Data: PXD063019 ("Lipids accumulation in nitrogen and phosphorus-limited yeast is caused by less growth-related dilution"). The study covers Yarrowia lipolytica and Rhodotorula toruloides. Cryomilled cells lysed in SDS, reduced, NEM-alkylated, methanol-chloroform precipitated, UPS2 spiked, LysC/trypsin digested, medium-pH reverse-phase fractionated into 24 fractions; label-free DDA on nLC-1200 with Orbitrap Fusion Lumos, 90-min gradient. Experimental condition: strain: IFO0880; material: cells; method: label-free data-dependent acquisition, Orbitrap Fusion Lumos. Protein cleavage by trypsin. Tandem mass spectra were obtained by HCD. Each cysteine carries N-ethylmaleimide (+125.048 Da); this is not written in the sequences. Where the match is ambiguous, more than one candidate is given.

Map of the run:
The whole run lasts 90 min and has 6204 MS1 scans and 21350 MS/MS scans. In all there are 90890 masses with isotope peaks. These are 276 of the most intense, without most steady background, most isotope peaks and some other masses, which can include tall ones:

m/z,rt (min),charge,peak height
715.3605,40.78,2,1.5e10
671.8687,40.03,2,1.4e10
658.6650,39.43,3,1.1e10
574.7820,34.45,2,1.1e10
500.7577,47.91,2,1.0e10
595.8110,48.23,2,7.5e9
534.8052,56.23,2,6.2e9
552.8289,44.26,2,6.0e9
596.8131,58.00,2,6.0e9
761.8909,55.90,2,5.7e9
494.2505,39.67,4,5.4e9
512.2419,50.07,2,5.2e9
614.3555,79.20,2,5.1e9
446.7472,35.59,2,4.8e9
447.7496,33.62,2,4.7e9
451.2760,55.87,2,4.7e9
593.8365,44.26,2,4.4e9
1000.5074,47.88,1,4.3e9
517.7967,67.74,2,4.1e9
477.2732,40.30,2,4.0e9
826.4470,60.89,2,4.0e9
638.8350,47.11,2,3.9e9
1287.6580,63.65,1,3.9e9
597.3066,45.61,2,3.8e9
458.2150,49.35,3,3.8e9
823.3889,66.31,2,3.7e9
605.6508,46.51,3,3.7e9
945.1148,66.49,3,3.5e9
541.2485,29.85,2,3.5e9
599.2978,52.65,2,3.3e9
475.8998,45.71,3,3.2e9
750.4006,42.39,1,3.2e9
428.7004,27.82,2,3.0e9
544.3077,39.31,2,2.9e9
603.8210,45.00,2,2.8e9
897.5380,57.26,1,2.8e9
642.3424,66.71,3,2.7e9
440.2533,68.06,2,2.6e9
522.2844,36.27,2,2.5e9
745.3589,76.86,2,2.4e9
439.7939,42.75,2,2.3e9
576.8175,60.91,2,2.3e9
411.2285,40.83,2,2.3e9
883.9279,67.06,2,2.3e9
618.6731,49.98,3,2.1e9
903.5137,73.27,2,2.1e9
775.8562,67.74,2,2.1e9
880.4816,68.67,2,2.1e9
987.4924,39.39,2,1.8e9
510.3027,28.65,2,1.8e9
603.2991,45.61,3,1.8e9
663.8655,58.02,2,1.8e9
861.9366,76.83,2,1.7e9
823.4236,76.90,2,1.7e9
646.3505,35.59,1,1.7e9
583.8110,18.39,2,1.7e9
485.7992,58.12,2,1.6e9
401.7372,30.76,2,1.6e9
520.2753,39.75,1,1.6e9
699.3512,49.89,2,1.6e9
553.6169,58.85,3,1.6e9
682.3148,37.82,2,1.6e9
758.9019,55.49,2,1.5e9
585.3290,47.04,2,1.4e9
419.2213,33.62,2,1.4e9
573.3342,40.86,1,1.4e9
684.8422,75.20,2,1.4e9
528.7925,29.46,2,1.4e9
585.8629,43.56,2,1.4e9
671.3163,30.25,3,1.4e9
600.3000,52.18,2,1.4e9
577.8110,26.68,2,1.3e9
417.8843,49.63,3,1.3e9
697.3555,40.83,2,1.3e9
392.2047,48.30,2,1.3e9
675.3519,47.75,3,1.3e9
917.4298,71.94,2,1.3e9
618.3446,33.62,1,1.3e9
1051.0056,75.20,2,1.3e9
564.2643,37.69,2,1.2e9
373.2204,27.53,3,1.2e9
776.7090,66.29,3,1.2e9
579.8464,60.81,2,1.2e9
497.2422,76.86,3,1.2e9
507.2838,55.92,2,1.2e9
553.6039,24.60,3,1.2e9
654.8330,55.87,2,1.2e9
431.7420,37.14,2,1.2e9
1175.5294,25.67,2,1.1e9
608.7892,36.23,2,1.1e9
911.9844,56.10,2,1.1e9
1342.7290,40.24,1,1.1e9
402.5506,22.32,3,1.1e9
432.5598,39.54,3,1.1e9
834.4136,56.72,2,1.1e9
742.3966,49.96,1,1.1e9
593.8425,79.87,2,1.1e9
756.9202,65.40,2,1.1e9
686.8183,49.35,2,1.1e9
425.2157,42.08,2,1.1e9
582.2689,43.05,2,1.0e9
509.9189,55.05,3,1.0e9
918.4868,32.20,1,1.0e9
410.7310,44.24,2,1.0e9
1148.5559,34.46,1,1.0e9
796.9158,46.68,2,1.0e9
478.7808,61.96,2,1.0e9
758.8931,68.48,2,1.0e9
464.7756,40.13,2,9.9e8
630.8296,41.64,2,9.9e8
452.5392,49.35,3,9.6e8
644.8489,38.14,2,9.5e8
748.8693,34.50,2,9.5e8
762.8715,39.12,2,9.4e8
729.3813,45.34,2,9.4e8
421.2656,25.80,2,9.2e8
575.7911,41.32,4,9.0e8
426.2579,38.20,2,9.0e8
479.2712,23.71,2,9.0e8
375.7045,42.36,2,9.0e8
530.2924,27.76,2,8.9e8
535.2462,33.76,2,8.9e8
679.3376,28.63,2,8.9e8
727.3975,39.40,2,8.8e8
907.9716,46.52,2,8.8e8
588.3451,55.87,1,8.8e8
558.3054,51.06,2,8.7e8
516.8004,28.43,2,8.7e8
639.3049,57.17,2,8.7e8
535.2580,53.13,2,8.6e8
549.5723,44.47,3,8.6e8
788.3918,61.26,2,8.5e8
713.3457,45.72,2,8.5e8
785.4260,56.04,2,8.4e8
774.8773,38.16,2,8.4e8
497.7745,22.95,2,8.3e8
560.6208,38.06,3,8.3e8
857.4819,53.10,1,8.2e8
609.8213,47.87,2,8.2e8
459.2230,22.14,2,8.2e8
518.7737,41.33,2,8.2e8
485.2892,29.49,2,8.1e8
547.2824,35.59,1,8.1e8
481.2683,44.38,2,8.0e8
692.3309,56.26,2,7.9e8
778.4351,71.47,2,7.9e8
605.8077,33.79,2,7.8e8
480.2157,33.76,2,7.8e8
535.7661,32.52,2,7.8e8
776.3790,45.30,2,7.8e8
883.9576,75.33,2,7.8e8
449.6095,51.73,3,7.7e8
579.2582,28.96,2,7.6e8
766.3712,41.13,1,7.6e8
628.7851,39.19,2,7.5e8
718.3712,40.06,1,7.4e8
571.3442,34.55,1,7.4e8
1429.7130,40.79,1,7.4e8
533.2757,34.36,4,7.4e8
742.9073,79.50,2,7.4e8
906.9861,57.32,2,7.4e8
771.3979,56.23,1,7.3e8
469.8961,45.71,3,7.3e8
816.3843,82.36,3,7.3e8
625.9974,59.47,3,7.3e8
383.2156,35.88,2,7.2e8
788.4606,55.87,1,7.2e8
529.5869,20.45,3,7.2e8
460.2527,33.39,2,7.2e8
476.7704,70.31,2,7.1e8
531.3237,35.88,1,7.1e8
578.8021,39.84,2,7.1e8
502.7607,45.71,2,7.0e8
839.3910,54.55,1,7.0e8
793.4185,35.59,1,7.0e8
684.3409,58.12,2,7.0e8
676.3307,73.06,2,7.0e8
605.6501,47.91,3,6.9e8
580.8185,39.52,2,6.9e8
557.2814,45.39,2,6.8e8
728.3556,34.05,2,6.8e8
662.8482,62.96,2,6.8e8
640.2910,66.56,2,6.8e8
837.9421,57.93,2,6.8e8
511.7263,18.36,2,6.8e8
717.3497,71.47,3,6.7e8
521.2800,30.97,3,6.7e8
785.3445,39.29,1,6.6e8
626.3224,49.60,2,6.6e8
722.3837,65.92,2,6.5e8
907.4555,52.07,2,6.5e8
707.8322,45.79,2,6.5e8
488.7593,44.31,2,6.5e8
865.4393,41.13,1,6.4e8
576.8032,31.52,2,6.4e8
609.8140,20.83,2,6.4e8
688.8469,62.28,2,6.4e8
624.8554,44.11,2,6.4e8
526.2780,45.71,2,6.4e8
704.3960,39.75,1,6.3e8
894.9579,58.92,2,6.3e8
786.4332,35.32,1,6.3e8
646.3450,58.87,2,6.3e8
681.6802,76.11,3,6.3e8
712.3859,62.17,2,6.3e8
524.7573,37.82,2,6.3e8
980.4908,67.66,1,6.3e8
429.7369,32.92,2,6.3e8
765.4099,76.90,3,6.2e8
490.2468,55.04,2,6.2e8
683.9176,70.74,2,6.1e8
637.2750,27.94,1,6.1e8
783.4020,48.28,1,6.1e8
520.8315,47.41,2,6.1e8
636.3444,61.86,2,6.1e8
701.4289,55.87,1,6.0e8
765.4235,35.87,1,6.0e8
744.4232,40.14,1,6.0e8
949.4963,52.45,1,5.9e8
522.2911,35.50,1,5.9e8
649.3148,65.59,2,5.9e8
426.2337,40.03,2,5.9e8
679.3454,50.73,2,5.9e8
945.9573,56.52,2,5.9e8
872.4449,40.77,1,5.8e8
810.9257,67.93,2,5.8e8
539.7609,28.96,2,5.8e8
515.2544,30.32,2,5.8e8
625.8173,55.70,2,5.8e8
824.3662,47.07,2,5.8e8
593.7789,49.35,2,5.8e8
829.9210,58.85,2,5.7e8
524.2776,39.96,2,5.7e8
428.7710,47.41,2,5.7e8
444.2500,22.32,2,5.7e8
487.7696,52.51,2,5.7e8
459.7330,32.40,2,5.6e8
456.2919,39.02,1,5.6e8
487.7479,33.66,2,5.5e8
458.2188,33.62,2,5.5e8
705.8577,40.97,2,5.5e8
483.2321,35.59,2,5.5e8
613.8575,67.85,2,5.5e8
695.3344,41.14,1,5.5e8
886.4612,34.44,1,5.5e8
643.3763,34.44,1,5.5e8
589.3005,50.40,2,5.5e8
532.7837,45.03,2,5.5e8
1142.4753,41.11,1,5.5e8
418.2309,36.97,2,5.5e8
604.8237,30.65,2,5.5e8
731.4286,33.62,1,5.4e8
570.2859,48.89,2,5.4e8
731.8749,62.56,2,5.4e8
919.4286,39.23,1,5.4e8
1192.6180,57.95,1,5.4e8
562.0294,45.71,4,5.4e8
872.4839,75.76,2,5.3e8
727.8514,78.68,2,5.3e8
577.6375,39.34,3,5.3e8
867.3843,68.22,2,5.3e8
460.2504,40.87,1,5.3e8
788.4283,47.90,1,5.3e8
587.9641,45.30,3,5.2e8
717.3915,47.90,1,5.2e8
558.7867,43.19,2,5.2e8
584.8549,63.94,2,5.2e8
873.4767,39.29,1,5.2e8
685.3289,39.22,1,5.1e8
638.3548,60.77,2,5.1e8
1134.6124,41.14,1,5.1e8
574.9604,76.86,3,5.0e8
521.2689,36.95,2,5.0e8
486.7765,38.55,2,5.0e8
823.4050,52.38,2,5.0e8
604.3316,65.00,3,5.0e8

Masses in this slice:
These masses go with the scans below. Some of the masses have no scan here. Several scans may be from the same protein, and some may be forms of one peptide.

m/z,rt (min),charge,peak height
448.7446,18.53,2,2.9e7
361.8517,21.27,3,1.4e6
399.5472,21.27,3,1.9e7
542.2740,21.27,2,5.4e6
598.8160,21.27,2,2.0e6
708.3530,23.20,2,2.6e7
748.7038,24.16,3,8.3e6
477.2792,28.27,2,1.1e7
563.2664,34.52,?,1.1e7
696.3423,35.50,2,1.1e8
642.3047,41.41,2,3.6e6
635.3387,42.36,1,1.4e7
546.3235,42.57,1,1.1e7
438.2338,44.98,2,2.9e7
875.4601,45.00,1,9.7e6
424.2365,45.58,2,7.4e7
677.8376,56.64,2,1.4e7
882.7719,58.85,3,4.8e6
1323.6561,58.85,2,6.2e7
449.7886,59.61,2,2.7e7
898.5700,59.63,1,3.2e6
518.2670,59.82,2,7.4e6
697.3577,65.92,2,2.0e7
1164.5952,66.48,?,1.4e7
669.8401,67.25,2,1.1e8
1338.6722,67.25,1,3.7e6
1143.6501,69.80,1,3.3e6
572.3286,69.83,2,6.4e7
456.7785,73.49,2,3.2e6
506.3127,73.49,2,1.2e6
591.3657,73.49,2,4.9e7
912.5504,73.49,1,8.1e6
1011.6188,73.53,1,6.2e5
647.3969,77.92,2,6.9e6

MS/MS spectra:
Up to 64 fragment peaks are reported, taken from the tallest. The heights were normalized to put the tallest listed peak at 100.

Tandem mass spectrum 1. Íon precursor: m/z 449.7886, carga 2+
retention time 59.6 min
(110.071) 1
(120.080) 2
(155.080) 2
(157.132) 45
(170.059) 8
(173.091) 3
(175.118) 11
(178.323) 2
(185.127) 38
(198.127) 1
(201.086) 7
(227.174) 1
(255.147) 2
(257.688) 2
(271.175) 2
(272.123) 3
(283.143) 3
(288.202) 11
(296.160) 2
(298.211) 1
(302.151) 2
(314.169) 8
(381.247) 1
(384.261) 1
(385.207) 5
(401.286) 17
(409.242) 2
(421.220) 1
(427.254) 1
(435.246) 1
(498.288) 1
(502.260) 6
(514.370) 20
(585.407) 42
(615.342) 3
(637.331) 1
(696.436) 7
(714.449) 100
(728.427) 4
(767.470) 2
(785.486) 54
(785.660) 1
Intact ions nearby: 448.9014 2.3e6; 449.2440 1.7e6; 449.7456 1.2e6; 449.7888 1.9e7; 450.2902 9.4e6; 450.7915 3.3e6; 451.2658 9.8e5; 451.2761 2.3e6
Peak labels:
175.118 y1 +R
288.202 y2 +L
401.286 y3 +L
514.370 y4 +L
257.688 y4²⁺
585.407 y5 +A
714.449 y6 +E
785.486 y7 +A
185.127 b2 +LA
314.169 b3 +E
385.207 b4 +A
498.288 b5 +L
271.175 y2-NH3
384.261 y3-NH3
696.436 y6-H2O
767.470 y7-H2O
296.160 b3-H2O
157.132 a2
173.091 internal AE-CO
201.086 internal AE
227.174 internal LL
272.123 internal AEA
298.211 internal ALL
427.254 internal EALL
Peptide call: LAEALLLR
Assignment confidence: near certain, 99%
Other contenders: none
Source protein: Nonsense-mediated mRNA decay protein (Rt10032_c02g0863, A0A511KA65)

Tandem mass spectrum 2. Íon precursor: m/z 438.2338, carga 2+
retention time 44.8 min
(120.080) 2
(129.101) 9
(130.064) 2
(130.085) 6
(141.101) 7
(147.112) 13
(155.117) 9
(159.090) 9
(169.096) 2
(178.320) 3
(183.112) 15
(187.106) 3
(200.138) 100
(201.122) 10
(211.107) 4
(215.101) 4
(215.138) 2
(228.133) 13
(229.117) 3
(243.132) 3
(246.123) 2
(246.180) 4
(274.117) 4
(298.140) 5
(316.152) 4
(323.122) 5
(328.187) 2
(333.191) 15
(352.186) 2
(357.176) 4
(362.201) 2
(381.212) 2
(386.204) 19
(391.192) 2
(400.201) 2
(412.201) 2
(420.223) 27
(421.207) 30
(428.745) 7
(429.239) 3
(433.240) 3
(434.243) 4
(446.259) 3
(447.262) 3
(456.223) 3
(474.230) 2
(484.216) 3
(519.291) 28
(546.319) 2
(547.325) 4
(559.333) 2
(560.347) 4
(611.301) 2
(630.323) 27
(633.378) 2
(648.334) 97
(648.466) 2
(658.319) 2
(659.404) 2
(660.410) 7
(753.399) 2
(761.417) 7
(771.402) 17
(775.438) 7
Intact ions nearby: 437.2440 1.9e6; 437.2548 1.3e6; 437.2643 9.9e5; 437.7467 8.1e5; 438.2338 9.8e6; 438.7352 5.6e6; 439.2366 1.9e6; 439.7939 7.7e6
Peak labels:
147.112 y1 +K
333.191 y2 +W
420.223 y3 +S
519.291 y4 +V
648.334 y5 +E
761.417 y6 +I
381.212 y6²⁺
228.133 b2 +NI
357.176 b3 +E
129.101 y1-H2O
130.085 y1-NH3
630.323 y5-H2O
211.107 b2-NH3
200.138 a2
169.096 internal VS-H2O
187.106 internal VS
201.122 internal EV-CO
215.138 internal IE-CO
229.117 internal EV
243.132 internal IE
246.123 internal SW-CO
274.117 internal SW
298.140 internal EVS-H2O
316.152 internal EVS
159.090 immonium W
Peptide call: NIEVSWK
Assignment confidence: near certain, 99%
Other contenders: none
Source protein: Cytochrome c oxidase subunit IV (AAT19DRAFT_13628, A0A2T0AC31)

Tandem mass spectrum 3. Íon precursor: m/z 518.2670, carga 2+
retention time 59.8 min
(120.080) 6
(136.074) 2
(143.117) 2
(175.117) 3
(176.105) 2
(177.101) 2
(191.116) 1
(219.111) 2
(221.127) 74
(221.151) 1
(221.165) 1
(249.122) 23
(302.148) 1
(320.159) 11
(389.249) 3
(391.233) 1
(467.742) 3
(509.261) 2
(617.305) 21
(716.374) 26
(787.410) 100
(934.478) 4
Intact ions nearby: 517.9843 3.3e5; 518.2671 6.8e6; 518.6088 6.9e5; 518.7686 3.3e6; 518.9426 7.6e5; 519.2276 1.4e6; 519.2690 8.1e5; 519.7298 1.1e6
Peak labels:
175.117 y1 +R
389.249 y3 +TI
617.305 y4 +C
716.374 y5 +V
787.410 y6 +A
934.478 y7 +F
467.742 y7²⁺
249.122 b2 +TF
320.159 b3 +A
302.148 b3-H2O
221.127 a2
509.261 prec-H2O²⁺
191.116 internal FA-CO
219.111 internal FA
120.080 immonium F
Peptide call: TFAVCTIR
Assignment confidence: near certain, 99%
Other contenders: none
Source protein: Ubiquitin-activating enzyme E1-like (RHTO0S_01e04192g, A0A061ADL7)

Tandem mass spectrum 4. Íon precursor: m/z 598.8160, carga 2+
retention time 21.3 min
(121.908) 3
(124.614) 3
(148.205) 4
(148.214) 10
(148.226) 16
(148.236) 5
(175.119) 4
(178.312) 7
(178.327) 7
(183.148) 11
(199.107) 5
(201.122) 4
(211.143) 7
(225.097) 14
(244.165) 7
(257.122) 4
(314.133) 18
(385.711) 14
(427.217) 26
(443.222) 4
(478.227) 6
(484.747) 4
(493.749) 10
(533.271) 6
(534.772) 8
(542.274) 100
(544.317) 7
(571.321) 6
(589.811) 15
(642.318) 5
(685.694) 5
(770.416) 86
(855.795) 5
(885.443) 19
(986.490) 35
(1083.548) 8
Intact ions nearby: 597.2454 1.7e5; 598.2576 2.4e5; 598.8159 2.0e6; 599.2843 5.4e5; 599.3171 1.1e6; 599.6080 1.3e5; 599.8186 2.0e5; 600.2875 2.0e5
Peak labels:
244.165 y2 +PK
544.317 y5 +SGR
770.416 y7 +PE
385.711 y7²⁺
885.443 y8 +D
443.222 y8²⁺
986.490 y9 +T
493.749 y9²⁺
1083.548 y10 +P
542.274 y10²⁺
211.143 b2 +LP
427.217 b4 +TD
484.747 y9-H2O²⁺
533.271 y10-H2O²⁺
183.148 a2
589.811 prec-H2O²⁺
199.107 internal PT
314.133 internal PTD
Peptide call: LPTDPESGRPK
Assignment confidence: near certain, 99%
Other contenders: none
Source protein: BY PROTMAP: gi|472580369|gb|EMS18176.1| single-stranded DNA binding protein [Rhodosporidium toruloides NP11] gi|647402897|emb|CDR49083.1| RHTO0S23e00276g1_1 [Rhodosporidium toruloides] (FGENESH: predicted gene_5.184, A0A0K3CD13)

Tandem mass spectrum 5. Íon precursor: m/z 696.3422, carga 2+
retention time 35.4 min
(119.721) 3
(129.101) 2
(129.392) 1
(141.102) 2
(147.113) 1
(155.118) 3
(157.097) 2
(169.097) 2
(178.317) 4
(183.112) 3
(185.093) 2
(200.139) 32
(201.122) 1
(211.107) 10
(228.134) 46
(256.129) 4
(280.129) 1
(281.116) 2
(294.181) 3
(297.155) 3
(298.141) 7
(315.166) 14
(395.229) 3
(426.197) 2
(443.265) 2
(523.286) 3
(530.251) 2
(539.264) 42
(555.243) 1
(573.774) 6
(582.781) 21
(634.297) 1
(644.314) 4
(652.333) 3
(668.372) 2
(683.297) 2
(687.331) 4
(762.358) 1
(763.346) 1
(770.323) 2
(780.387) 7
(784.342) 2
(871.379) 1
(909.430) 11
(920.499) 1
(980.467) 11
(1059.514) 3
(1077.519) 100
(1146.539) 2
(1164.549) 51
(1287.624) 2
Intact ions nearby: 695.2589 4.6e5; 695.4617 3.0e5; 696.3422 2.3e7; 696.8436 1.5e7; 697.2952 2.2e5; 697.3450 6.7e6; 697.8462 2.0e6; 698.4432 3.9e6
Peak labels:
147.113 y1 +K
294.181 y2 +F
395.229 y3 +T
523.286 y4 +Q
652.333 y5 +E
780.387 y6 +Q
909.430 y7 +E
980.467 y8 +A
1077.519 y9 +P
539.264 y9²⁺
1164.549 y10 +S
582.781 y10²⁺
228.134 b2 +NL
315.166 b3 +S
129.101 y1-H2O
1059.514 y9-H2O
1146.539 y10-H2O
573.774 y10-H2O²⁺
211.107 b2-NH3
297.155 b3-H2O
298.141 b3-NH3
200.139 a2
687.331 prec-H2O²⁺
141.102 internal PA-CO
157.097 internal SP-CO
169.097 internal PA
183.112 internal LS-H2O
185.093 internal SP
201.122 internal LS
256.129 internal SPA
426.197 internal PAEQ
555.243 internal PAEQE
683.297 internal PAEQEQ
Peptide call: NLSPAEQEQTFK
Assignment confidence: near certain, 99%
Other contenders: none
Source protein: Cytochrome c oxidase subunit IV (AAT19DRAFT_13628, A0A2T0AC31)

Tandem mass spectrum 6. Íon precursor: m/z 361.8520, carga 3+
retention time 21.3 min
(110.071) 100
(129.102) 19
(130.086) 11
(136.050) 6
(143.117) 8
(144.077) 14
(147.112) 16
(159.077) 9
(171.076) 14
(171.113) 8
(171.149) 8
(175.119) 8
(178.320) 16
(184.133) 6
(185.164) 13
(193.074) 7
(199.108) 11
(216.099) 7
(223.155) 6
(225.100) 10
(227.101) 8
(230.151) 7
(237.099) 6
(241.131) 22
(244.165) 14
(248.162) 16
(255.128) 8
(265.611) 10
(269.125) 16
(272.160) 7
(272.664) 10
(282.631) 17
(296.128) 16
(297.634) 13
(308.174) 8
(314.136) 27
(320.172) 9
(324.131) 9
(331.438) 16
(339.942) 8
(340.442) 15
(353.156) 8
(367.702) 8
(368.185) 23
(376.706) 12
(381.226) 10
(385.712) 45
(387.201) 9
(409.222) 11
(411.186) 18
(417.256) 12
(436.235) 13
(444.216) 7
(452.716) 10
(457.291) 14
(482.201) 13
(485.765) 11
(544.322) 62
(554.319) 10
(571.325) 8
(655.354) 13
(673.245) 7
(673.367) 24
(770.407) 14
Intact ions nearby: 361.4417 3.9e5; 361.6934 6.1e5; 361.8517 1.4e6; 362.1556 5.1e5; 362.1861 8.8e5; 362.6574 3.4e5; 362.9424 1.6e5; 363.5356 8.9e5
Relative to scan 4, the neutral mass is about 113.08 Da lighter. The two peak together, so the shorter may have broken off the longer in the ion source. Shared peaks include scan 4's y2, y5, y7 and y7²⁺. Shifted by that mass: scan 4's b4 to 314.136 (b3 here).
Peak labels:
147.112 y1 +K
244.165 y2 +P
457.291 y4 +GR
544.322 y5 +S
272.664 y5²⁺
673.367 y6 +E
770.407 y7 +P
385.712 y7²⁺
199.108 b2 +PT
314.136 b3 +D
411.186 b4 +P
129.102 y1-H2O
130.086 y1-NH3
655.354 y6-H2O
376.706 y7-H2O²⁺
296.128 b3-H2O
171.113 a2
Peptide call: PTDPESGRPK
Assignment confidence: near certain, 99%
Other contenders: none
Source protein: BY PROTMAP: gi|472580369|gb|EMS18176.1| single-stranded DNA binding protein [Rhodosporidium toruloides NP11] gi|647402897|emb|CDR49083.1| RHTO0S23e00276g1_1 [Rhodosporidium toruloides] (FGENESH: predicted gene_5.184, A0A0K3CD13)

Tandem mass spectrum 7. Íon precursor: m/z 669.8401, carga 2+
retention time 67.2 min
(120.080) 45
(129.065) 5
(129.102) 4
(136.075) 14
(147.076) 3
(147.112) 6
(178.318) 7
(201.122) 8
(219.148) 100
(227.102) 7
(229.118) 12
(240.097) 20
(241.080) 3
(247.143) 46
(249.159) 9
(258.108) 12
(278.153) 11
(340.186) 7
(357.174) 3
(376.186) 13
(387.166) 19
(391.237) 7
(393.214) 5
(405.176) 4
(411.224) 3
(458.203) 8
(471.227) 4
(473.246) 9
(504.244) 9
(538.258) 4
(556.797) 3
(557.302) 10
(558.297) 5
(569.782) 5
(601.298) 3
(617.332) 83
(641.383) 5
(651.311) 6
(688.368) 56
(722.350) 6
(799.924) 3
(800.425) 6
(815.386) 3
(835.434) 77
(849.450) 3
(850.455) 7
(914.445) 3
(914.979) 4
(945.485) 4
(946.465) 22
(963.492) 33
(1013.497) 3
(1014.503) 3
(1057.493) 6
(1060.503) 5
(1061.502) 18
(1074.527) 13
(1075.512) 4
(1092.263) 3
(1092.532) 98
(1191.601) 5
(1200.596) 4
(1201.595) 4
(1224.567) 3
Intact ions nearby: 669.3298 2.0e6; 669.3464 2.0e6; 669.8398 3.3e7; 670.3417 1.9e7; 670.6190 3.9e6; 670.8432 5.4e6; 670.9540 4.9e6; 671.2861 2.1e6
Peak labels:
147.112 y1 +K
278.153 y2 +M
391.237 y3 +I
617.332 y5 +PE
688.368 y6 +A
835.434 y7 +F
963.492 y8 +Q
1092.532 y9 +E
1191.601 y10 +V
247.143 b2 +FV
376.186 b3 +E
504.244 b4 +Q
651.311 b5 +F
722.350 b6 +A
129.102 y1-H2O
945.485 y8-H2O
946.465 y8-NH3
473.246 y8-H2O²⁺
1074.527 y9-H2O
1075.512 y9-NH3
538.258 y9-NH3²⁺
219.148 a2
201.122 internal VE-CO
227.102 internal PE
229.118 internal VE
240.097 internal EQ-H2O
258.108 internal EQ
340.186 internal PEI
357.174 internal VEQ
387.166 internal EQF-H2O
405.176 internal EQF
411.224 internal APEI
471.227 internal PEIM
120.080 immonium F
Peptide call: FVEQFAPEIMK
Assignment confidence: near certain, 99%
Other contenders: none
Source protein: Nonsense-mediated mRNA decay protein (Rt10032_c02g0863, A0A511KA65)

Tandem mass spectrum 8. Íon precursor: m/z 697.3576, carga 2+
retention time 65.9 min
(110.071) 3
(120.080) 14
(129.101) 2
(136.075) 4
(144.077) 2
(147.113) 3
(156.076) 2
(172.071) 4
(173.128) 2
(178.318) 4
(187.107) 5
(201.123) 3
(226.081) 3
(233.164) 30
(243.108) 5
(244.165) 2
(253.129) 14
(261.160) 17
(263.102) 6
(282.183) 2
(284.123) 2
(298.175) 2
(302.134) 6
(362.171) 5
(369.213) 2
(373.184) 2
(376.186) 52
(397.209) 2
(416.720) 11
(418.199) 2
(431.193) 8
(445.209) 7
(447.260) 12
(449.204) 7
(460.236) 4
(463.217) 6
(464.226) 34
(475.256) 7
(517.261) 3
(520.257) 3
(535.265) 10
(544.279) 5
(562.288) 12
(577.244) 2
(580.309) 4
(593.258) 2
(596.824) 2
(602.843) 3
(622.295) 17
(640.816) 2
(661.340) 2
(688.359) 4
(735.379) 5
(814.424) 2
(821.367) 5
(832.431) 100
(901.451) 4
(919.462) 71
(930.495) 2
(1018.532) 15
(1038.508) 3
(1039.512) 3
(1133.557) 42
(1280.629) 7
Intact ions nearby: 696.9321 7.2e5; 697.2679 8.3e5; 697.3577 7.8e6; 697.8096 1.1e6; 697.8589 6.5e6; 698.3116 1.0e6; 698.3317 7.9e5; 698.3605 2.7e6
Peak labels:
156.076 y1 +H
253.129 y2 +P
464.226 y4 +PN
535.265 y5 +A
622.295 y6 +S
735.379 y7 +L
832.431 y8 +P
416.720 y8²⁺
919.462 y9 +S
460.236 y9²⁺
1018.532 y10 +V
1133.557 y11 +D
1280.629 y12 +F
640.816 y12²⁺
261.160 b2 +IF
376.186 b3 +D
475.256 b4 +V
562.288 b5 +S
930.495 b9
814.424 y8-H2O
901.451 y9-H2O
544.279 b5-H2O
233.164 a2
447.260 a4
688.359 prec-H2O²⁺
173.128 internal LS-CO
187.107 internal VS
201.123 internal LS
263.102 internal FD
284.123 internal DVS-H2O
298.175 internal SPL
302.134 internal DVS
362.171 internal FDV
369.213 internal PLSA
449.204 internal FDVS
580.309 internal PLSAPN
110.071 immonium H
120.080 immonium F
Peptide call: IFDVSPLSAPNPH
Assignment confidence: near certain, 99%
Other contenders: none
Source protein: Ubiquitin-activating enzyme E1-like (RHTO0S_01e04192g, A0A061ADL7)

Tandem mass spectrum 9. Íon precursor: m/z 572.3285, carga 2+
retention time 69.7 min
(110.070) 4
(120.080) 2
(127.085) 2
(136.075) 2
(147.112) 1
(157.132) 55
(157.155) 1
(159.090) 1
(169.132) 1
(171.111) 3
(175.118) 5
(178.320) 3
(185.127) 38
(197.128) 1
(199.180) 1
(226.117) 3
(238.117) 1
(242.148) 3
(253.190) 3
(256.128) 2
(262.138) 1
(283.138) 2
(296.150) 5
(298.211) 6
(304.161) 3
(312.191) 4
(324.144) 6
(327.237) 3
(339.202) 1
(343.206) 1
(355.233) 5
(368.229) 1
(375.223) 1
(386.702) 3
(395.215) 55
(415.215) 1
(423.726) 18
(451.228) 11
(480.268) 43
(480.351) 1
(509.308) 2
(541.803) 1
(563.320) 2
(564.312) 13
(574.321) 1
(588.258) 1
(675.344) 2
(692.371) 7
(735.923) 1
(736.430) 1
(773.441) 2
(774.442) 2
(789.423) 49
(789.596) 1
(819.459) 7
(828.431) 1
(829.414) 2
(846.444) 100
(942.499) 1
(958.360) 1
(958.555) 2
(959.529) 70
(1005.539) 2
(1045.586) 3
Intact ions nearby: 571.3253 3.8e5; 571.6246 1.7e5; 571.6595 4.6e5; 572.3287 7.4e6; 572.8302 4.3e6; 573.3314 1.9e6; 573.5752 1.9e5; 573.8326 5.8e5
Peak labels:
175.118 y1 +R
304.161 y2 +E
451.228 y3 +F
564.312 y4 +L
692.371 y5 +Q
789.423 y6 +P
395.215 y6²⁺
846.444 y7 +G
423.726 y7²⁺
959.529 y8 +L
480.268 y8²⁺
185.127 b2 +AI
298.211 b3 +L
355.233 b4 +G
675.344 y5-NH3
386.702 y6-NH3²⁺
828.431 y7-H2O
829.414 y7-NH3
415.215 y7-NH3²⁺
942.499 y8-NH3
157.132 a2
327.237 a4
563.320 prec-H2O²⁺
171.111 internal LG
226.117 internal PQ
242.148 internal QL
283.138 internal GPQ
339.202 internal PQL
120.080 immonium F
Peptide call: AILGPQLFER
Assignment confidence: near certain, 99%
Other contenders: none
Source protein: Ubiquitin-activating enzyme E1-like (RHTO0S_01e04192g, A0A061ADL7)

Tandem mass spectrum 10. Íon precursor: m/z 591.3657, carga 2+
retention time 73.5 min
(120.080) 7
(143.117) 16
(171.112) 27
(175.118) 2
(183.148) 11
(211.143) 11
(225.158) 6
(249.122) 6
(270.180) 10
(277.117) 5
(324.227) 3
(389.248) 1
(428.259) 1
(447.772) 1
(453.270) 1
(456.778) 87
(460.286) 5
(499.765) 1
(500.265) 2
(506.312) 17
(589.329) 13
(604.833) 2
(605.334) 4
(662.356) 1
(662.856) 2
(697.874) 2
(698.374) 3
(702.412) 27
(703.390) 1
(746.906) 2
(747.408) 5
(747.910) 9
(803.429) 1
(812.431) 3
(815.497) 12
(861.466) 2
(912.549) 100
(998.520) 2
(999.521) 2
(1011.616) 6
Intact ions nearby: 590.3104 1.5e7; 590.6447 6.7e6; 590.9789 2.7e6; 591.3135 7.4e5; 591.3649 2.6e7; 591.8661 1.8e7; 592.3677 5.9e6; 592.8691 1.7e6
Peak labels:
175.118 y1 +R
389.248 y3 +TI
460.286 y4 +A
589.329 y5 +E
702.412 y6 +I
815.497 y7 +L
912.549 y8 +P
456.778 y8²⁺
1011.616 y9 +V
506.312 y9²⁺
171.112 b2 +AV
270.180 b3 +V
447.772 y8-H2O²⁺
143.117 a2
183.148 internal PL-CO
211.143 internal PL
324.227 internal PLI
453.270 internal PLIE
Peptide call: AVVPLIEATIR
Assignment confidence: near certain, 99%
Other contenders: none
Source protein: Nonsense-mediated mRNA decay protein (Rt10032_c02g0863, A0A511KA65)

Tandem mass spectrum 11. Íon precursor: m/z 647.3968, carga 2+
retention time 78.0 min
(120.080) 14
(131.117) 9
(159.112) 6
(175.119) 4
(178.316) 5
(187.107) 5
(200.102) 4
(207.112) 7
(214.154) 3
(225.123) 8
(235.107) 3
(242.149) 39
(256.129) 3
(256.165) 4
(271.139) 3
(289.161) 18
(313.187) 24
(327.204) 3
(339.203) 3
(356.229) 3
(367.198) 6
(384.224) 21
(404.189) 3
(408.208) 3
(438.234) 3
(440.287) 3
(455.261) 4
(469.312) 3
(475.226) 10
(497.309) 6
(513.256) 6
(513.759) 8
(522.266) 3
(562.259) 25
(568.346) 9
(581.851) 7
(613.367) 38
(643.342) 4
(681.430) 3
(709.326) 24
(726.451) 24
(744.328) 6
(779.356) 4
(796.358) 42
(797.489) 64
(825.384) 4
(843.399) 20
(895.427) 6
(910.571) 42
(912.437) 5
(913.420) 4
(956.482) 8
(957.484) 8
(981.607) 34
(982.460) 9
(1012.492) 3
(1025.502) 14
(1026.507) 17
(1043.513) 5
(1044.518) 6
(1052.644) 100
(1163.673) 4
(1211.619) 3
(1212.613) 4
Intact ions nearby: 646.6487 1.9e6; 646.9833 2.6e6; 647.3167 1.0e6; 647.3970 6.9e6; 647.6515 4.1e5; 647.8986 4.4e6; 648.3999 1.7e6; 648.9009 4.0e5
Peak labels:
175.119 y1 +R
613.367 y5
726.451 y6 +L
797.489 y7 +A
910.571 y8 +I
981.607 y9 +A
1052.644 y10 +A
242.149 b2 +IQ
313.187 b3 +A
384.224 b4 +A
497.309 b5 +I
568.346 b6 +A
681.430 b7 +L
1163.673 y11-NH3
581.851 y11-H2O²⁺
225.123 b2-NH3
367.198 b4-NH3
214.154 a2
356.229 a4
469.312 a5
200.102 internal QA
256.165 internal AAI
271.139 internal QAA
327.204 internal AAIA
Peptide call: IQAAIALPELVR
Assignment confidence: near certain, 99%
Other contenders: none
Source protein: Nonsense-mediated mRNA decay protein (Rt10032_c02g0863, A0A511KA65)
Probably mixed in: FVGHTSDVLSVSFSADNR [z=3] - y2 289.161, y3 404.189, y4 475.226, y5 562.259, y6 709.326, b7 744.328, y7 796.358, b8 843.399, y8 895.427, b9 956.482, y9 982.460, b10 1043.513

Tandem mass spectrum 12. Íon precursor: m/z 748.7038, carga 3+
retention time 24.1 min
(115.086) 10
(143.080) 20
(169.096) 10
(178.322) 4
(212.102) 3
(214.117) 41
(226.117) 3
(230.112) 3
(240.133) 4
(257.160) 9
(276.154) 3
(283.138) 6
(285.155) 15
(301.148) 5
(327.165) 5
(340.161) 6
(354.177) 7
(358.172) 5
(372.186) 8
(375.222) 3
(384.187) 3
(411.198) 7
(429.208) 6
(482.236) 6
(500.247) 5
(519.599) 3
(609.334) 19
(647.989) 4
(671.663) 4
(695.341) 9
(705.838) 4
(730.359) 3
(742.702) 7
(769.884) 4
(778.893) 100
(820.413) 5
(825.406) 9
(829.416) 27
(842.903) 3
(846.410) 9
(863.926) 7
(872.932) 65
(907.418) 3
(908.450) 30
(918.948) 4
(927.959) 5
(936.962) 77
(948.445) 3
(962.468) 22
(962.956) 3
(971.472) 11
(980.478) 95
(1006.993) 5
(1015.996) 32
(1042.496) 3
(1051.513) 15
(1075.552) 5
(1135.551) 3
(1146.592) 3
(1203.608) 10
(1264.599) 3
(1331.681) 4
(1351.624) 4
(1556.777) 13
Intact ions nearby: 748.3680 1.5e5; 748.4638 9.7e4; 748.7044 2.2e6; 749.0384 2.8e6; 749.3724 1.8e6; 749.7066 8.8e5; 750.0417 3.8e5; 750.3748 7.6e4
Peak labels: nothing assigned
Peptide call: not identified

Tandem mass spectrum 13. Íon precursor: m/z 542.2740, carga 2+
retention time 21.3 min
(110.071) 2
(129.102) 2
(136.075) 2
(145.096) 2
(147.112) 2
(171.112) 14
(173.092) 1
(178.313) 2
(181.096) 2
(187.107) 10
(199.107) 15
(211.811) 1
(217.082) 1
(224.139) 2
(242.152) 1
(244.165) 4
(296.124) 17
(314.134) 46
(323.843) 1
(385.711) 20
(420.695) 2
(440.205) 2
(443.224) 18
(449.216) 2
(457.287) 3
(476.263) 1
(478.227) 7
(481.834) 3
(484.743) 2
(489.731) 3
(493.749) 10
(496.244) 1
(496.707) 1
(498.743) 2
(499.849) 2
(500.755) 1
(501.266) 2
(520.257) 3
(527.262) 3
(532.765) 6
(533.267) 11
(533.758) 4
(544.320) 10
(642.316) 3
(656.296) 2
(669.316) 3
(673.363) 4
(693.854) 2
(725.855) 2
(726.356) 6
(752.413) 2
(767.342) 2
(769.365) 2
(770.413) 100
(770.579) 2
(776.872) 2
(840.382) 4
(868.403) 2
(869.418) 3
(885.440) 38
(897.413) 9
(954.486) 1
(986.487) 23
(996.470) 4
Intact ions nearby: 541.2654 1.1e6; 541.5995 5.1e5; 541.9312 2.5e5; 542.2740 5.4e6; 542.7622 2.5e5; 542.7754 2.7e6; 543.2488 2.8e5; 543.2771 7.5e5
The same neutral mass as scan 6, in a different charge state and at about the same time. The peaks in common include that scan's b3, y1, y2, y4, y5, y6, y7 and y7²⁺.
Peak labels:
147.112 y1 +K
244.165 y2 +P
457.287 y4 +GR
544.320 y5 +S
673.363 y6 +E
770.413 y7 +P
385.711 y7²⁺
885.440 y8 +D
443.224 y8²⁺
986.487 y9 +T
493.749 y9²⁺
199.107 b2 +PT
314.134 b3 +D
840.382 b8
420.695 b8²⁺
129.102 y1-H2O
484.743 y9-H2O²⁺
181.096 b2-H2O
296.124 b3-H2O
171.112 a2
533.267 prec-H2O²⁺
533.758 prec-NH3²⁺
217.082 internal TD
Peptide call: PTDPESGRPK
Assignment confidence: near certain, 99%
Other contenders: none
Source protein: BY PROTMAP: gi|472580369|gb|EMS18176.1| single-stranded DNA binding protein [Rhodosporidium toruloides NP11] gi|647402897|emb|CDR49083.1| RHTO0S23e00276g1_1 [Rhodosporidium toruloides] (FGENESH: predicted gene_5.184, A0A0K3CD13)

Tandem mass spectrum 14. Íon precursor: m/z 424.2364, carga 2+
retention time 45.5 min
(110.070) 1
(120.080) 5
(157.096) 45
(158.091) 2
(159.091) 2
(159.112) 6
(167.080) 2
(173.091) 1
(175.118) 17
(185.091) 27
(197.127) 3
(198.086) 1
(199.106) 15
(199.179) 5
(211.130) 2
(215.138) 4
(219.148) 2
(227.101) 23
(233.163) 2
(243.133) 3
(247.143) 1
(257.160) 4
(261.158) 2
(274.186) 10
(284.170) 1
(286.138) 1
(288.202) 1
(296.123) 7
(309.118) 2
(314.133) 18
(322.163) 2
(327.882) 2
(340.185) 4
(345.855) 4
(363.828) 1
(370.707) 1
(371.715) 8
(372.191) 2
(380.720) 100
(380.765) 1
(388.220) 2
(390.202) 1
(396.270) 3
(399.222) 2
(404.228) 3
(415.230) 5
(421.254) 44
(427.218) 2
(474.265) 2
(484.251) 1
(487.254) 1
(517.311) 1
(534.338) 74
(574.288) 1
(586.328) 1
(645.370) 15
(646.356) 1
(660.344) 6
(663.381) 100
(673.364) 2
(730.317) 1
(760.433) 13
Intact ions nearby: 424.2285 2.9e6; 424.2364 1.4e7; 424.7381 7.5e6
Peak labels:
175.118 y1 +R
274.186 y2 +V
421.254 y3 +F
534.338 y4 +L
663.381 y5 +E
760.433 y6 +P
380.720 y6²⁺
185.091 b2 +SP
314.133 b3 +E
427.218 b4 +L
574.288 b5 +F
158.091 y1-NH3
257.160 y2-NH3
404.228 y3-NH3
517.311 y4-NH3
645.370 y5-H2O
646.356 y5-NH3
371.715 y6-H2O²⁺
167.080 b2-H2O
296.123 b3-H2O
157.096 a2
286.138 a3
399.222 a4
415.230 prec-H2O²⁺
199.106 internal PE-CO
215.138 internal EL-CO
219.148 internal FV-CO
227.101 internal PE
233.163 internal LF-CO
243.133 internal EL
247.143 internal FV
261.158 internal LF
340.185 internal PEL
372.191 internal ELF-H2O
390.202 internal ELF
487.254 internal PELF
120.080 immonium F
Peptide call: SPELFVR
Assignment confidence: near certain, 99%
Other contenders: none
Source protein: FAD dependent oxidoreductase (FGENESH: predicted gene_5.39, A0A0K3CCI9)

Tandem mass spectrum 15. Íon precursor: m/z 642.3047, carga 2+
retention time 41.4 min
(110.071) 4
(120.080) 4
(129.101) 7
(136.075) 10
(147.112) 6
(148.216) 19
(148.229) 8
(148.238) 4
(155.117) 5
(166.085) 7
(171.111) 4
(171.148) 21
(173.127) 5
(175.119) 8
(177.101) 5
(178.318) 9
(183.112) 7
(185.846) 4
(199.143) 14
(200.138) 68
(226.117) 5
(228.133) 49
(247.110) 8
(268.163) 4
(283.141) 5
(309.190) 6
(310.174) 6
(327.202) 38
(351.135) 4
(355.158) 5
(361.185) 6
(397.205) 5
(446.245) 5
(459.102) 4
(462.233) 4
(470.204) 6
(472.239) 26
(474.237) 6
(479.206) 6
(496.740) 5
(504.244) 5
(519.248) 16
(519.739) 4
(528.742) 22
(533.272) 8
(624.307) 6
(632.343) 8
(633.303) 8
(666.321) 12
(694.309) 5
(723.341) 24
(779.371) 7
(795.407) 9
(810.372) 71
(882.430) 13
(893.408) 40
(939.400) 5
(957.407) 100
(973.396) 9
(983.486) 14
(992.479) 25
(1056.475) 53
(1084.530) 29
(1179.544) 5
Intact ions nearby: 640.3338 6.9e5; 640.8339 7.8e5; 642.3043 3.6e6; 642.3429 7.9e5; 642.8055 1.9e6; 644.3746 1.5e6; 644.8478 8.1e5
Peak labels:
175.119 y1 +R
361.185 y3 +GE
462.233 y4 +T
519.248 y5 +G
666.321 y6 +F
723.341 y7 +G
810.372 y8 +S
957.407 y9 +M[+15.9949]
479.206 y9²⁺
1056.475 y10 +V
528.742 y10²⁺
228.133 b2 +NL
327.202 b3 +V
474.237 b4 +M[+15.9949]
893.408 y9-CH4SO
939.400 y9-H2O
470.204 y9-H2O²⁺
992.479 y10-CH4SO
496.740 y10-CH4SO²⁺
519.739 y10-H2O²⁺
309.190 b3-H2O
310.174 b3-NH3
200.138 a2
446.245 a4
633.303 prec-H2O²⁺
247.110 internal VM[+15.9949]
120.080 immonium F
Peptide call: NLVM[+15.9949]SGFGTGER
Assignment confidence: near certain, 99%
Other contenders: none
Source protein: Ubiquitin-activating enzyme E1-like (RHTO0S_01e04192g, A0A061ADL7)

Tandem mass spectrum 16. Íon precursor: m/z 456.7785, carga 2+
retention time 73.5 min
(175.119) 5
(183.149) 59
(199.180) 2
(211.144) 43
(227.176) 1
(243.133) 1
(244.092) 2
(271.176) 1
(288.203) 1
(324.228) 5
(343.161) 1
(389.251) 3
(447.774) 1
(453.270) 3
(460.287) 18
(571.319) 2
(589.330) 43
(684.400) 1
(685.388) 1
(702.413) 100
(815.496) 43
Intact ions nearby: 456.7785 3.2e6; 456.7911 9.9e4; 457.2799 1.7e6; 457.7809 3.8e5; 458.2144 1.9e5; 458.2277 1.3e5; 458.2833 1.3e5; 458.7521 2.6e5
Relative to scan 10, the neutral mass is about 269.17 Da lighter. The two peak together, so the shorter may have broken off the longer in the ion source. Shared peaks include scan 10's y1, y3, y4, y5, y6 and y7.
Peak labels:
175.119 y1 +R
288.203 y2 +I
389.251 y3 +T
460.287 y4 +A
589.330 y5 +E
702.413 y6 +I
815.496 y7 +L
211.144 b2 +PL
324.228 b3 +I
453.270 b4 +E
271.176 y2-NH3
571.319 y5-H2O
684.400 y6-H2O
685.388 y6-NH3
183.149 a2
447.774 prec-H2O²⁺
199.180 internal LI-CO
227.176 internal LI
243.133 internal IE
Peptide call: PLIEATIR
Assignment confidence: near certain, 99%
Other contenders: none
Source protein: Nonsense-mediated mRNA decay protein (Rt10032_c02g0863, A0A511KA65)

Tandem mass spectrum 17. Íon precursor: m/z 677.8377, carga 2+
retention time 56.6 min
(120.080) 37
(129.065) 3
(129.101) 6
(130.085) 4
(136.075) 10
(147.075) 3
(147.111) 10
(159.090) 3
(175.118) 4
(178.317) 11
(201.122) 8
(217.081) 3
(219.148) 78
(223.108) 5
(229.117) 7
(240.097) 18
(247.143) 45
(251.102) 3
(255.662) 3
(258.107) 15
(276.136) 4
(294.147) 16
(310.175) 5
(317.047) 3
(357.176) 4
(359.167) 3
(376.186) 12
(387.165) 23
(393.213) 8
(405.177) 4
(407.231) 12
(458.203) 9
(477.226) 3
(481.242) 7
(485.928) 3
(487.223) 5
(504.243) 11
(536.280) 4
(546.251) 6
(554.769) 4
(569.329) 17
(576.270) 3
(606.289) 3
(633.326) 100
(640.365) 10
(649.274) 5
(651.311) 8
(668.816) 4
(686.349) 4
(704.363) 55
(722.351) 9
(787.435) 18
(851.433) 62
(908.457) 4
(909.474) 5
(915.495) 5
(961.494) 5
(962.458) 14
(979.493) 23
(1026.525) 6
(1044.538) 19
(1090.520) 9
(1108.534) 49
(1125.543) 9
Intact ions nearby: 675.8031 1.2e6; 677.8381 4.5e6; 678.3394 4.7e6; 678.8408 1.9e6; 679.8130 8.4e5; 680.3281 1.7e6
Relative to scan 7, this peptide measures about 16.00 Da heavier. Recurring here: scan 7's b2, b3, b4, b5, b6 and y1. Moved by the same mass: scan 7's y2 to 294.147, y3 to 407.231, y5 to 633.326, y6 to 704.363, y7 to 851.433.
Peak labels:
147.111 y1 +K
294.147 y2 +M[+15.9949]
407.231 y3 +I
536.280 y4 +E
633.326 y5 +P
704.363 y6 +A
851.433 y7 +F
979.493 y8 +Q
1108.534 y9 +E
554.769 y9²⁺
247.143 b2 +FV
376.186 b3 +E
504.243 b4 +Q
651.311 b5 +F
722.351 b6 +A
129.101 y1-H2O
130.085 y1-NH3
276.136 y2-H2O
569.329 y5-CH4SO
640.365 y6-CH4SO
686.349 y6-H2O
787.435 y7-CH4SO
915.495 y8-CH4SO
962.458 y8-NH3
481.242 y8-H2O²⁺
1044.538 y9-CH4SO
1090.520 y9-H2O
546.251 y9-NH3²⁺
487.223 b4-NH3
219.148 a2
201.122 internal VE-CO
229.117 internal VE
240.097 internal EQ-H2O
258.107 internal EQ
357.176 internal VEQ
387.165 internal EQF-H2O
405.177 internal EQF
120.080 immonium F
Peptide call: FVEQFAPEIM[+15.9949]K
Assignment confidence: near certain, 99%
Other contenders: none
Source protein: Nonsense-mediated mRNA decay protein (Rt10032_c02g0863, A0A511KA65)

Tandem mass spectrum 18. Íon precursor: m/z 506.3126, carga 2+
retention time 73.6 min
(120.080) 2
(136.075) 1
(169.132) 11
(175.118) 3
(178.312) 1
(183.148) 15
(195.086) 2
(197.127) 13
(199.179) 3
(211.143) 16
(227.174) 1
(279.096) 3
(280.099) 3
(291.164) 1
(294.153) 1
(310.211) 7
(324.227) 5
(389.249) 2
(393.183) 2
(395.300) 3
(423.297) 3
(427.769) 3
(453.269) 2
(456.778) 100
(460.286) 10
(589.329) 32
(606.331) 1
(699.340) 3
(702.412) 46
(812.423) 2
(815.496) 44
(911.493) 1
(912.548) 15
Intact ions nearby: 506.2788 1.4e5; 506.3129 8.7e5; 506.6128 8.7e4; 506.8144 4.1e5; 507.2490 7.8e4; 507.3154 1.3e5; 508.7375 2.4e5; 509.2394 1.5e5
Against scan 16, the neutral mass is about 99.07 Da heavier. The two peak together, so the shorter may have broken off the longer in the ion source. Shared peaks include scan 16's y1, y3, y4, y5, y6 and y7. Moved by the same mass: that scan's b2 to 310.211 (b3 here), b3 to 423.297 (b4 here).
Peak labels:
175.118 y1 +R
389.249 y3 +TI
460.286 y4 +A
589.329 y5 +E
702.412 y6 +I
815.496 y7 +L
912.548 y8 +P
456.778 y8²⁺
197.127 b2 +VP
310.211 b3 +L
423.297 b4 +I
169.132 a2
395.300 a4
183.148 internal PL-CO
199.179 internal LI-CO
211.143 internal PL
227.174 internal LI
324.227 internal PLI
453.269 internal PLIE
Peptide call: VPLIEATIR
Assignment confidence: near certain, 99%
Other contenders: none
Source protein: Nonsense-mediated mRNA decay protein (Rt10032_c02g0863, A0A511KA65)

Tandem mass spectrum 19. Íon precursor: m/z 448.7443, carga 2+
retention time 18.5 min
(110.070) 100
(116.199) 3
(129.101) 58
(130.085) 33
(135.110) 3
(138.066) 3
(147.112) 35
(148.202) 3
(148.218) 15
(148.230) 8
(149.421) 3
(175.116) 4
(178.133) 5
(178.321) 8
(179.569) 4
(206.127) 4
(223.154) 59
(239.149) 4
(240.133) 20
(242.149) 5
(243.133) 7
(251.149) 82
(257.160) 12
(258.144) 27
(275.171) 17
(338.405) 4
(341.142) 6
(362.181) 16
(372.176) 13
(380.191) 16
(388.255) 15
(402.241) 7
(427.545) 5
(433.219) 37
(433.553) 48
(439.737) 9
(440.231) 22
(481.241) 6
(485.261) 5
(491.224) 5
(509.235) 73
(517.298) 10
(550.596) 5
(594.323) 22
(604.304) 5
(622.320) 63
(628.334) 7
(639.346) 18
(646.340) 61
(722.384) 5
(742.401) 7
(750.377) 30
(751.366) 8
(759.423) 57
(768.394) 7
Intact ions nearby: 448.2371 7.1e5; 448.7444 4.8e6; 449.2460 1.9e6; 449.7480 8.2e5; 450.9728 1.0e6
Peak labels:
147.112 y1 +K
275.171 y2 +Q
388.255 y3 +L
517.298 y4 +E
646.340 y5 +E
759.423 y6 +L
251.149 b2 +HL
380.191 b3 +E
509.235 b4 +E
622.320 b5 +L
750.377 b6 +Q
129.101 y1-H2O
130.085 y1-NH3
257.160 y2-H2O
258.144 y2-NH3
628.334 y5-H2O
742.401 y6-NH3
362.181 b3-H2O
491.224 b4-H2O
604.304 b5-H2O
223.154 a2
481.241 a4
594.323 a5
722.384 a6
439.737 prec-H2O²⁺
440.231 prec-NH3²⁺
242.149 internal LQ
243.133 internal LE
372.176 internal LEE
485.261 internal LEEL
110.070 immonium H
Peptide call: HLEELQK
Assignment confidence: near certain, 99%
Other contenders: none
Source protein: Cytochrome c oxidase subunit IV (AAT19DRAFT_13628, A0A2T0AC31)

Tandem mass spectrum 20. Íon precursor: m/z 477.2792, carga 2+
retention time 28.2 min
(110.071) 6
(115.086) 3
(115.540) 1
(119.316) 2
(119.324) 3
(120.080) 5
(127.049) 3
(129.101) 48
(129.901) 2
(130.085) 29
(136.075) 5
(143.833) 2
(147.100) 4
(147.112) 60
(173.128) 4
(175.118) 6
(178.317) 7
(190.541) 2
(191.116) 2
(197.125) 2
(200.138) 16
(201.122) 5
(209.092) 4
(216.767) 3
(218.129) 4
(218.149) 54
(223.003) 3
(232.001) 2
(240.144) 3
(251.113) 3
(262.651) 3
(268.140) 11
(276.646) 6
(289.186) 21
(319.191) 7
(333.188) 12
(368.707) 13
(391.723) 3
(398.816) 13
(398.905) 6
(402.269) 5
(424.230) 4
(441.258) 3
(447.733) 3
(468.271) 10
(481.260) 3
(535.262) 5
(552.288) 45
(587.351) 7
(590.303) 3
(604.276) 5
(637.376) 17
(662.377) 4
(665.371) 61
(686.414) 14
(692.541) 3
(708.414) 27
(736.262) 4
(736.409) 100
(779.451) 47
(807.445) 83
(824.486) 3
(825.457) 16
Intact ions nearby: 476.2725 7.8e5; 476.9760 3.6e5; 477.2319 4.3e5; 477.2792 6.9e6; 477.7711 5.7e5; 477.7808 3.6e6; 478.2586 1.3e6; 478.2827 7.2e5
Peak labels:
147.112 y1 +K
218.149 y2 +A
289.186 y3 +A
402.269 y4 +L
587.351 y6 +GQ
686.414 y7 +V
268.140 b2 +[-17.0265]-QR
424.230 b4 +VG
552.288 b5 +Q
276.646 b5²⁺
665.371 b6 +L
333.188 b6²⁺
736.409 b7 +A
368.707 b7²⁺
807.445 b8 +A
129.101 y1-H2O
130.085 y1-NH3
200.138 y2-H2O
201.122 y2-NH3
251.113 b2-NH3
535.262 b5-NH3
240.144 a2
637.376 a6
708.414 a7
779.451 a8
468.271 prec-H2O²⁺
441.258 internal RVGQ
Peptide call: [-17.0265]-QRVGQLAAK
Assignment confidence: near certain, 99%
Other contenders: none
Source protein: Putative ribosomal protein L6 (FGENESH: predicted gene_13.170, A0A0K3CLE7)

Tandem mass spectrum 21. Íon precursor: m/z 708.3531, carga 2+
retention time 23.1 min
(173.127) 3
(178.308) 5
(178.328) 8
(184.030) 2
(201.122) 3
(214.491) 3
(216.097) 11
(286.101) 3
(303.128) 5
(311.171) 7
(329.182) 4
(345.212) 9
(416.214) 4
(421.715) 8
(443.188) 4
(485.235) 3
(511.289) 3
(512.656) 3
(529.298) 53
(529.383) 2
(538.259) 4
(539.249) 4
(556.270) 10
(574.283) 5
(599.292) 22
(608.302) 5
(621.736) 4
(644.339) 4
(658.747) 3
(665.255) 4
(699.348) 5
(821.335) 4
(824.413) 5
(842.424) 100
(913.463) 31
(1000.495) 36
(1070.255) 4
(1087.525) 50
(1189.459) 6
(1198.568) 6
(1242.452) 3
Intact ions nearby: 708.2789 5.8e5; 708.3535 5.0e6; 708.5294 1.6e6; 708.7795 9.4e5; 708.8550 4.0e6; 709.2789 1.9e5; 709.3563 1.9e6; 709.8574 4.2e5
Peak labels:
345.212 y3 +PTK
529.298 y5 +PS
842.424 y8 +PTD
421.715 y8²⁺
913.463 y9 +A
1000.495 y10 +S
1087.525 y11 +S
608.302 y12²⁺ +Q
201.122 b2 +LS
329.182 b3 +Q
416.214 b4 +S
574.283 b6 +SA
511.289 y5-H2O
824.413 y8-H2O
1198.568 y12-NH3
599.292 y12-H2O²⁺
311.171 b3-H2O
485.235 b5-H2O
556.270 b6-H2O
173.127 a2
699.348 prec-H2O²⁺
216.097 internal SQ
303.128 internal SQS
Peptide call: LSQSSAPTDPSPTK
Assignment confidence: near certain, 99%
Other contenders: none
Source protein: Proteophosphoglycan ppg4 (AAT19DRAFT_12505, A0A2T0AGF6)

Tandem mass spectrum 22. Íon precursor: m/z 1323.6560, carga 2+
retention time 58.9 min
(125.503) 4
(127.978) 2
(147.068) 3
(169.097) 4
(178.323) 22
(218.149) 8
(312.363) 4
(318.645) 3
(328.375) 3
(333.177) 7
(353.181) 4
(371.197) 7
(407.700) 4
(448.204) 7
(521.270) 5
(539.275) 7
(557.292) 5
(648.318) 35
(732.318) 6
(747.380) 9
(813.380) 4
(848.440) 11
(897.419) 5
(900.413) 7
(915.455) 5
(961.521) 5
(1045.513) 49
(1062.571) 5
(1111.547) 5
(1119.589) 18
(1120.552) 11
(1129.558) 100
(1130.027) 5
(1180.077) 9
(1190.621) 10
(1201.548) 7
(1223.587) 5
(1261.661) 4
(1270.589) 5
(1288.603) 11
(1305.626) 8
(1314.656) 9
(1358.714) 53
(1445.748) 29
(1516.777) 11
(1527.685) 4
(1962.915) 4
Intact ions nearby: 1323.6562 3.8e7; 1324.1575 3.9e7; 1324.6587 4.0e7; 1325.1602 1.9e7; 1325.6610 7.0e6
Peak labels:
218.149 y2 +AK
333.177 y3 +D
448.204 y4 +D
648.318 y6 +SI
747.380 y7 +V
848.440 y8 +T
961.521 y9 +L
1062.571 y10 +T
1119.589 y11 +G
1190.621 y12 +A
1261.661 y13 +A
1358.714 y14 +P
1445.748 y15 +S
1516.777 y16 +A
1045.513 y23²⁺
1129.558 y25²⁺ +PA
1180.077 y26²⁺ +T
1223.587 y27²⁺ +S
557.292 b6
915.455 b10
1201.548 b14
1288.603 b15 +S
1120.552 y25-H2O²⁺
371.197 b4-H2O
539.275 b6-H2O
897.419 b10-H2O
1270.589 b15-H2O
1314.656 prec-H2O²⁺
169.097 internal PA
353.181 internal PAPS
Peptide call: LSSTPAPSSSGSAASPAAGTLTVSIDDAK
Assignment confidence: near certain, 99%
Other contenders: none
Source protein: Putative ribosomal protein L6 (FGENESH: predicted gene_13.170, A0A0K3CLE7)

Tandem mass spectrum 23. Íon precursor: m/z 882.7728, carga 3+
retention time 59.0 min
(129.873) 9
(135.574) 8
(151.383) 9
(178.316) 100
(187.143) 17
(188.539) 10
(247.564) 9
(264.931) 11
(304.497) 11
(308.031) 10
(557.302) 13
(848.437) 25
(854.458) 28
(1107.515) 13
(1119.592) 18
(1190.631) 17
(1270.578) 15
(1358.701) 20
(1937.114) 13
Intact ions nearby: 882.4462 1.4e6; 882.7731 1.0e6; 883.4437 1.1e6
Same neutral mass as scan 22, at another charge and at about the same time. Recurring here: that scan's y8, y11 and y12.
Peak labels:
848.437 y8
1119.592 y11 +GTL
1190.631 y12 +A
Peptide call: LSSTPAPSSSGSAASPAAGTLTVSIDDAK
Assignment confidence: toss-up, 60%
Other contenders: none
Source protein: Putative ribosomal protein L6 (FGENESH: predicted gene_13.170, A0A0K3CLE7), if the peptide is right

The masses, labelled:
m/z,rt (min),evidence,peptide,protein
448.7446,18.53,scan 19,HLEELQK,Cytochrome c oxidase subunit IV (A0A2T0AC31)
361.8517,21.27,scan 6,PTDPESGRPK,BY PROTMAP: gi|472580369|gb|EMS18176.1| single-stranded DNA binding protein [Rhodosporidium toruloides NP11] gi|647402897|emb|CDR49083.1| RHTO0S23e00276g1_1 [Rhodosporidium toruloides] (A0A0K3CD13)
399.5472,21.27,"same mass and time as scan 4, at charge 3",LPTDPESGRPK,BY PROTMAP: gi|472580369|gb|EMS18176.1| single-stranded DNA binding protein [Rhodosporidium toruloides NP11] gi|647402897|emb|CDR49083.1| RHTO0S23e00276g1_1 [Rhodosporidium toruloides] (A0A0K3CD13)
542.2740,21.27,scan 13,PTDPESGRPK,BY PROTMAP: gi|472580369|gb|EMS18176.1| single-stranded DNA binding protein [Rhodosporidium toruloides NP11] gi|647402897|emb|CDR49083.1| RHTO0S23e00276g1_1 [Rhodosporidium toruloides] (A0A0K3CD13)
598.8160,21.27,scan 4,LPTDPESGRPK,BY PROTMAP: gi|472580369|gb|EMS18176.1| single-stranded DNA binding protein [Rhodosporidium toruloides NP11] gi|647402897|emb|CDR49083.1| RHTO0S23e00276g1_1 [Rhodosporidium toruloides] (A0A0K3CD13)
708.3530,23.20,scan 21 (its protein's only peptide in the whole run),LSQSSAPTDPSPTK,Proteophosphoglycan ppg4 (A0A2T0AGF6) (rests on one peptide)
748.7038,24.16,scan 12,unassigned,-
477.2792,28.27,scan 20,[-17.0265]-QRVGQLAAK,Putative ribosomal protein L6 (A0A0K3CLE7)
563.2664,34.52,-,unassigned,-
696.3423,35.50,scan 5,NLSPAEQEQTFK,Cytochrome c oxidase subunit IV (A0A2T0AC31)
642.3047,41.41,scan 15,NLVM[+15.9949]SGFGTGER,Ubiquitin-activating enzyme E1-like (A0A061ADL7)
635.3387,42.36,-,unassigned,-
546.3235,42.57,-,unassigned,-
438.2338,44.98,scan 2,NIEVSWK,Cytochrome c oxidase subunit IV (A0A2T0AC31)
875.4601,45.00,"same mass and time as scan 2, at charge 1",NIEVSWK,Cytochrome c oxidase subunit IV (A0A2T0AC31)
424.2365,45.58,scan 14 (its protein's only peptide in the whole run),SPELFVR,FAD dependent oxidoreductase (A0A0K3CCI9) (rests on one peptide)
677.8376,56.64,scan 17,FVEQFAPEIM[+15.9949]K,Nonsense-mediated mRNA decay protein (A0A511KA65)
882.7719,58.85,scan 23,LSSTPAPSSSGSAASPAAGTLTVSIDDAK (uncertain),"Putative ribosomal protein L6 (A0A0K3CLE7), if the peptide is right"
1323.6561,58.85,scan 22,LSSTPAPSSSGSAASPAAGTLTVSIDDAK,Putative ribosomal protein L6 (A0A0K3CLE7)
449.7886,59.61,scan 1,LAEALLLR,Nonsense-mediated mRNA decay protein (A0A511KA65)
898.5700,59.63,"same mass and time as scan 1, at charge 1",LAEALLLR,Nonsense-mediated mRNA decay protein (A0A511KA65)
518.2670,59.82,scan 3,TFAVCTIR,Ubiquitin-activating enzyme E1-like (A0A061ADL7)
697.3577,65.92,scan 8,IFDVSPLSAPNPH,Ubiquitin-activating enzyme E1-like (A0A061ADL7)
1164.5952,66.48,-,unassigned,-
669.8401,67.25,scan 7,FVEQFAPEIMK,Nonsense-mediated mRNA decay protein (A0A511KA65)
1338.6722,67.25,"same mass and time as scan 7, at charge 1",FVEQFAPEIMK,Nonsense-mediated mRNA decay protein (A0A511KA65)
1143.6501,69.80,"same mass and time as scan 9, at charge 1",AILGPQLFER,Ubiquitin-activating enzyme E1-like (A0A061ADL7)
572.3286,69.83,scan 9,AILGPQLFER,Ubiquitin-activating enzyme E1-like (A0A061ADL7)
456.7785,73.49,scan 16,PLIEATIR,Nonsense-mediated mRNA decay protein (A0A511KA65)
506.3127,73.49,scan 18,VPLIEATIR,Nonsense-mediated mRNA decay protein (A0A511KA65)
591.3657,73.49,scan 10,AVVPLIEATIR,Nonsense-mediated mRNA decay protein (A0A511KA65)
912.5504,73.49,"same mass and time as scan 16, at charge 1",PLIEATIR,Nonsense-mediated mRNA decay protein (A0A511KA65)
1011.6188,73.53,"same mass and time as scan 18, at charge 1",VPLIEATIR,Nonsense-mediated mRNA decay protein (A0A511KA65)
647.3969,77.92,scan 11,IQAAIALPELVR,Nonsense-mediated mRNA decay protein (A0A511KA65)

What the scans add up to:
- Scans 1, 7, 10, 11, 16, 17 and 18: 6 peptides of Nonsense-mediated mRNA decay protein (Rt10032_c02g0863, A0A511KA65). These scans cover residues 322-332, 552-563, 680-690 and 789-796 of its 1078 residues.
- Scans 2, 5 and 19: 3 peptides of Cytochrome c oxidase subunit IV (AAT19DRAFT_13628, A0A2T0AC31). These scans cover residues 30-55 of its 155 residues.
- Scans 3, 8, 9 and 15: 4 peptides of Ubiquitin-activating enzyme E1-like (RHTO0S_01e04192g, A0A061ADL7). These scans cover residues 13-22, 43-54, 182-189 and 441-453 of its 647 residues.
- Scans 4, 6 and 13: 2 peptides of BY PROTMAP: gi|472580369|gb|EMS18176.1| single-stranded DNA binding protein [Rhodosporidium toruloides NP11] gi|647402897|emb|CDR49083.1| RHTO0S23e00276g1_1 [Rhodosporidium toruloides] (FGENESH: predicted gene_5.184, A0A0K3CD13). These scans cover residues 406-416 of its 544 residues.
- Scans 20 and 22: 2 peptides of Putative ribosomal protein L6 (FGENESH: predicted gene_13.170, A0A0K3CLE7). These scans cover residues 90-118 and 210-218 of its 248 residues. Scan 23 may belong here too.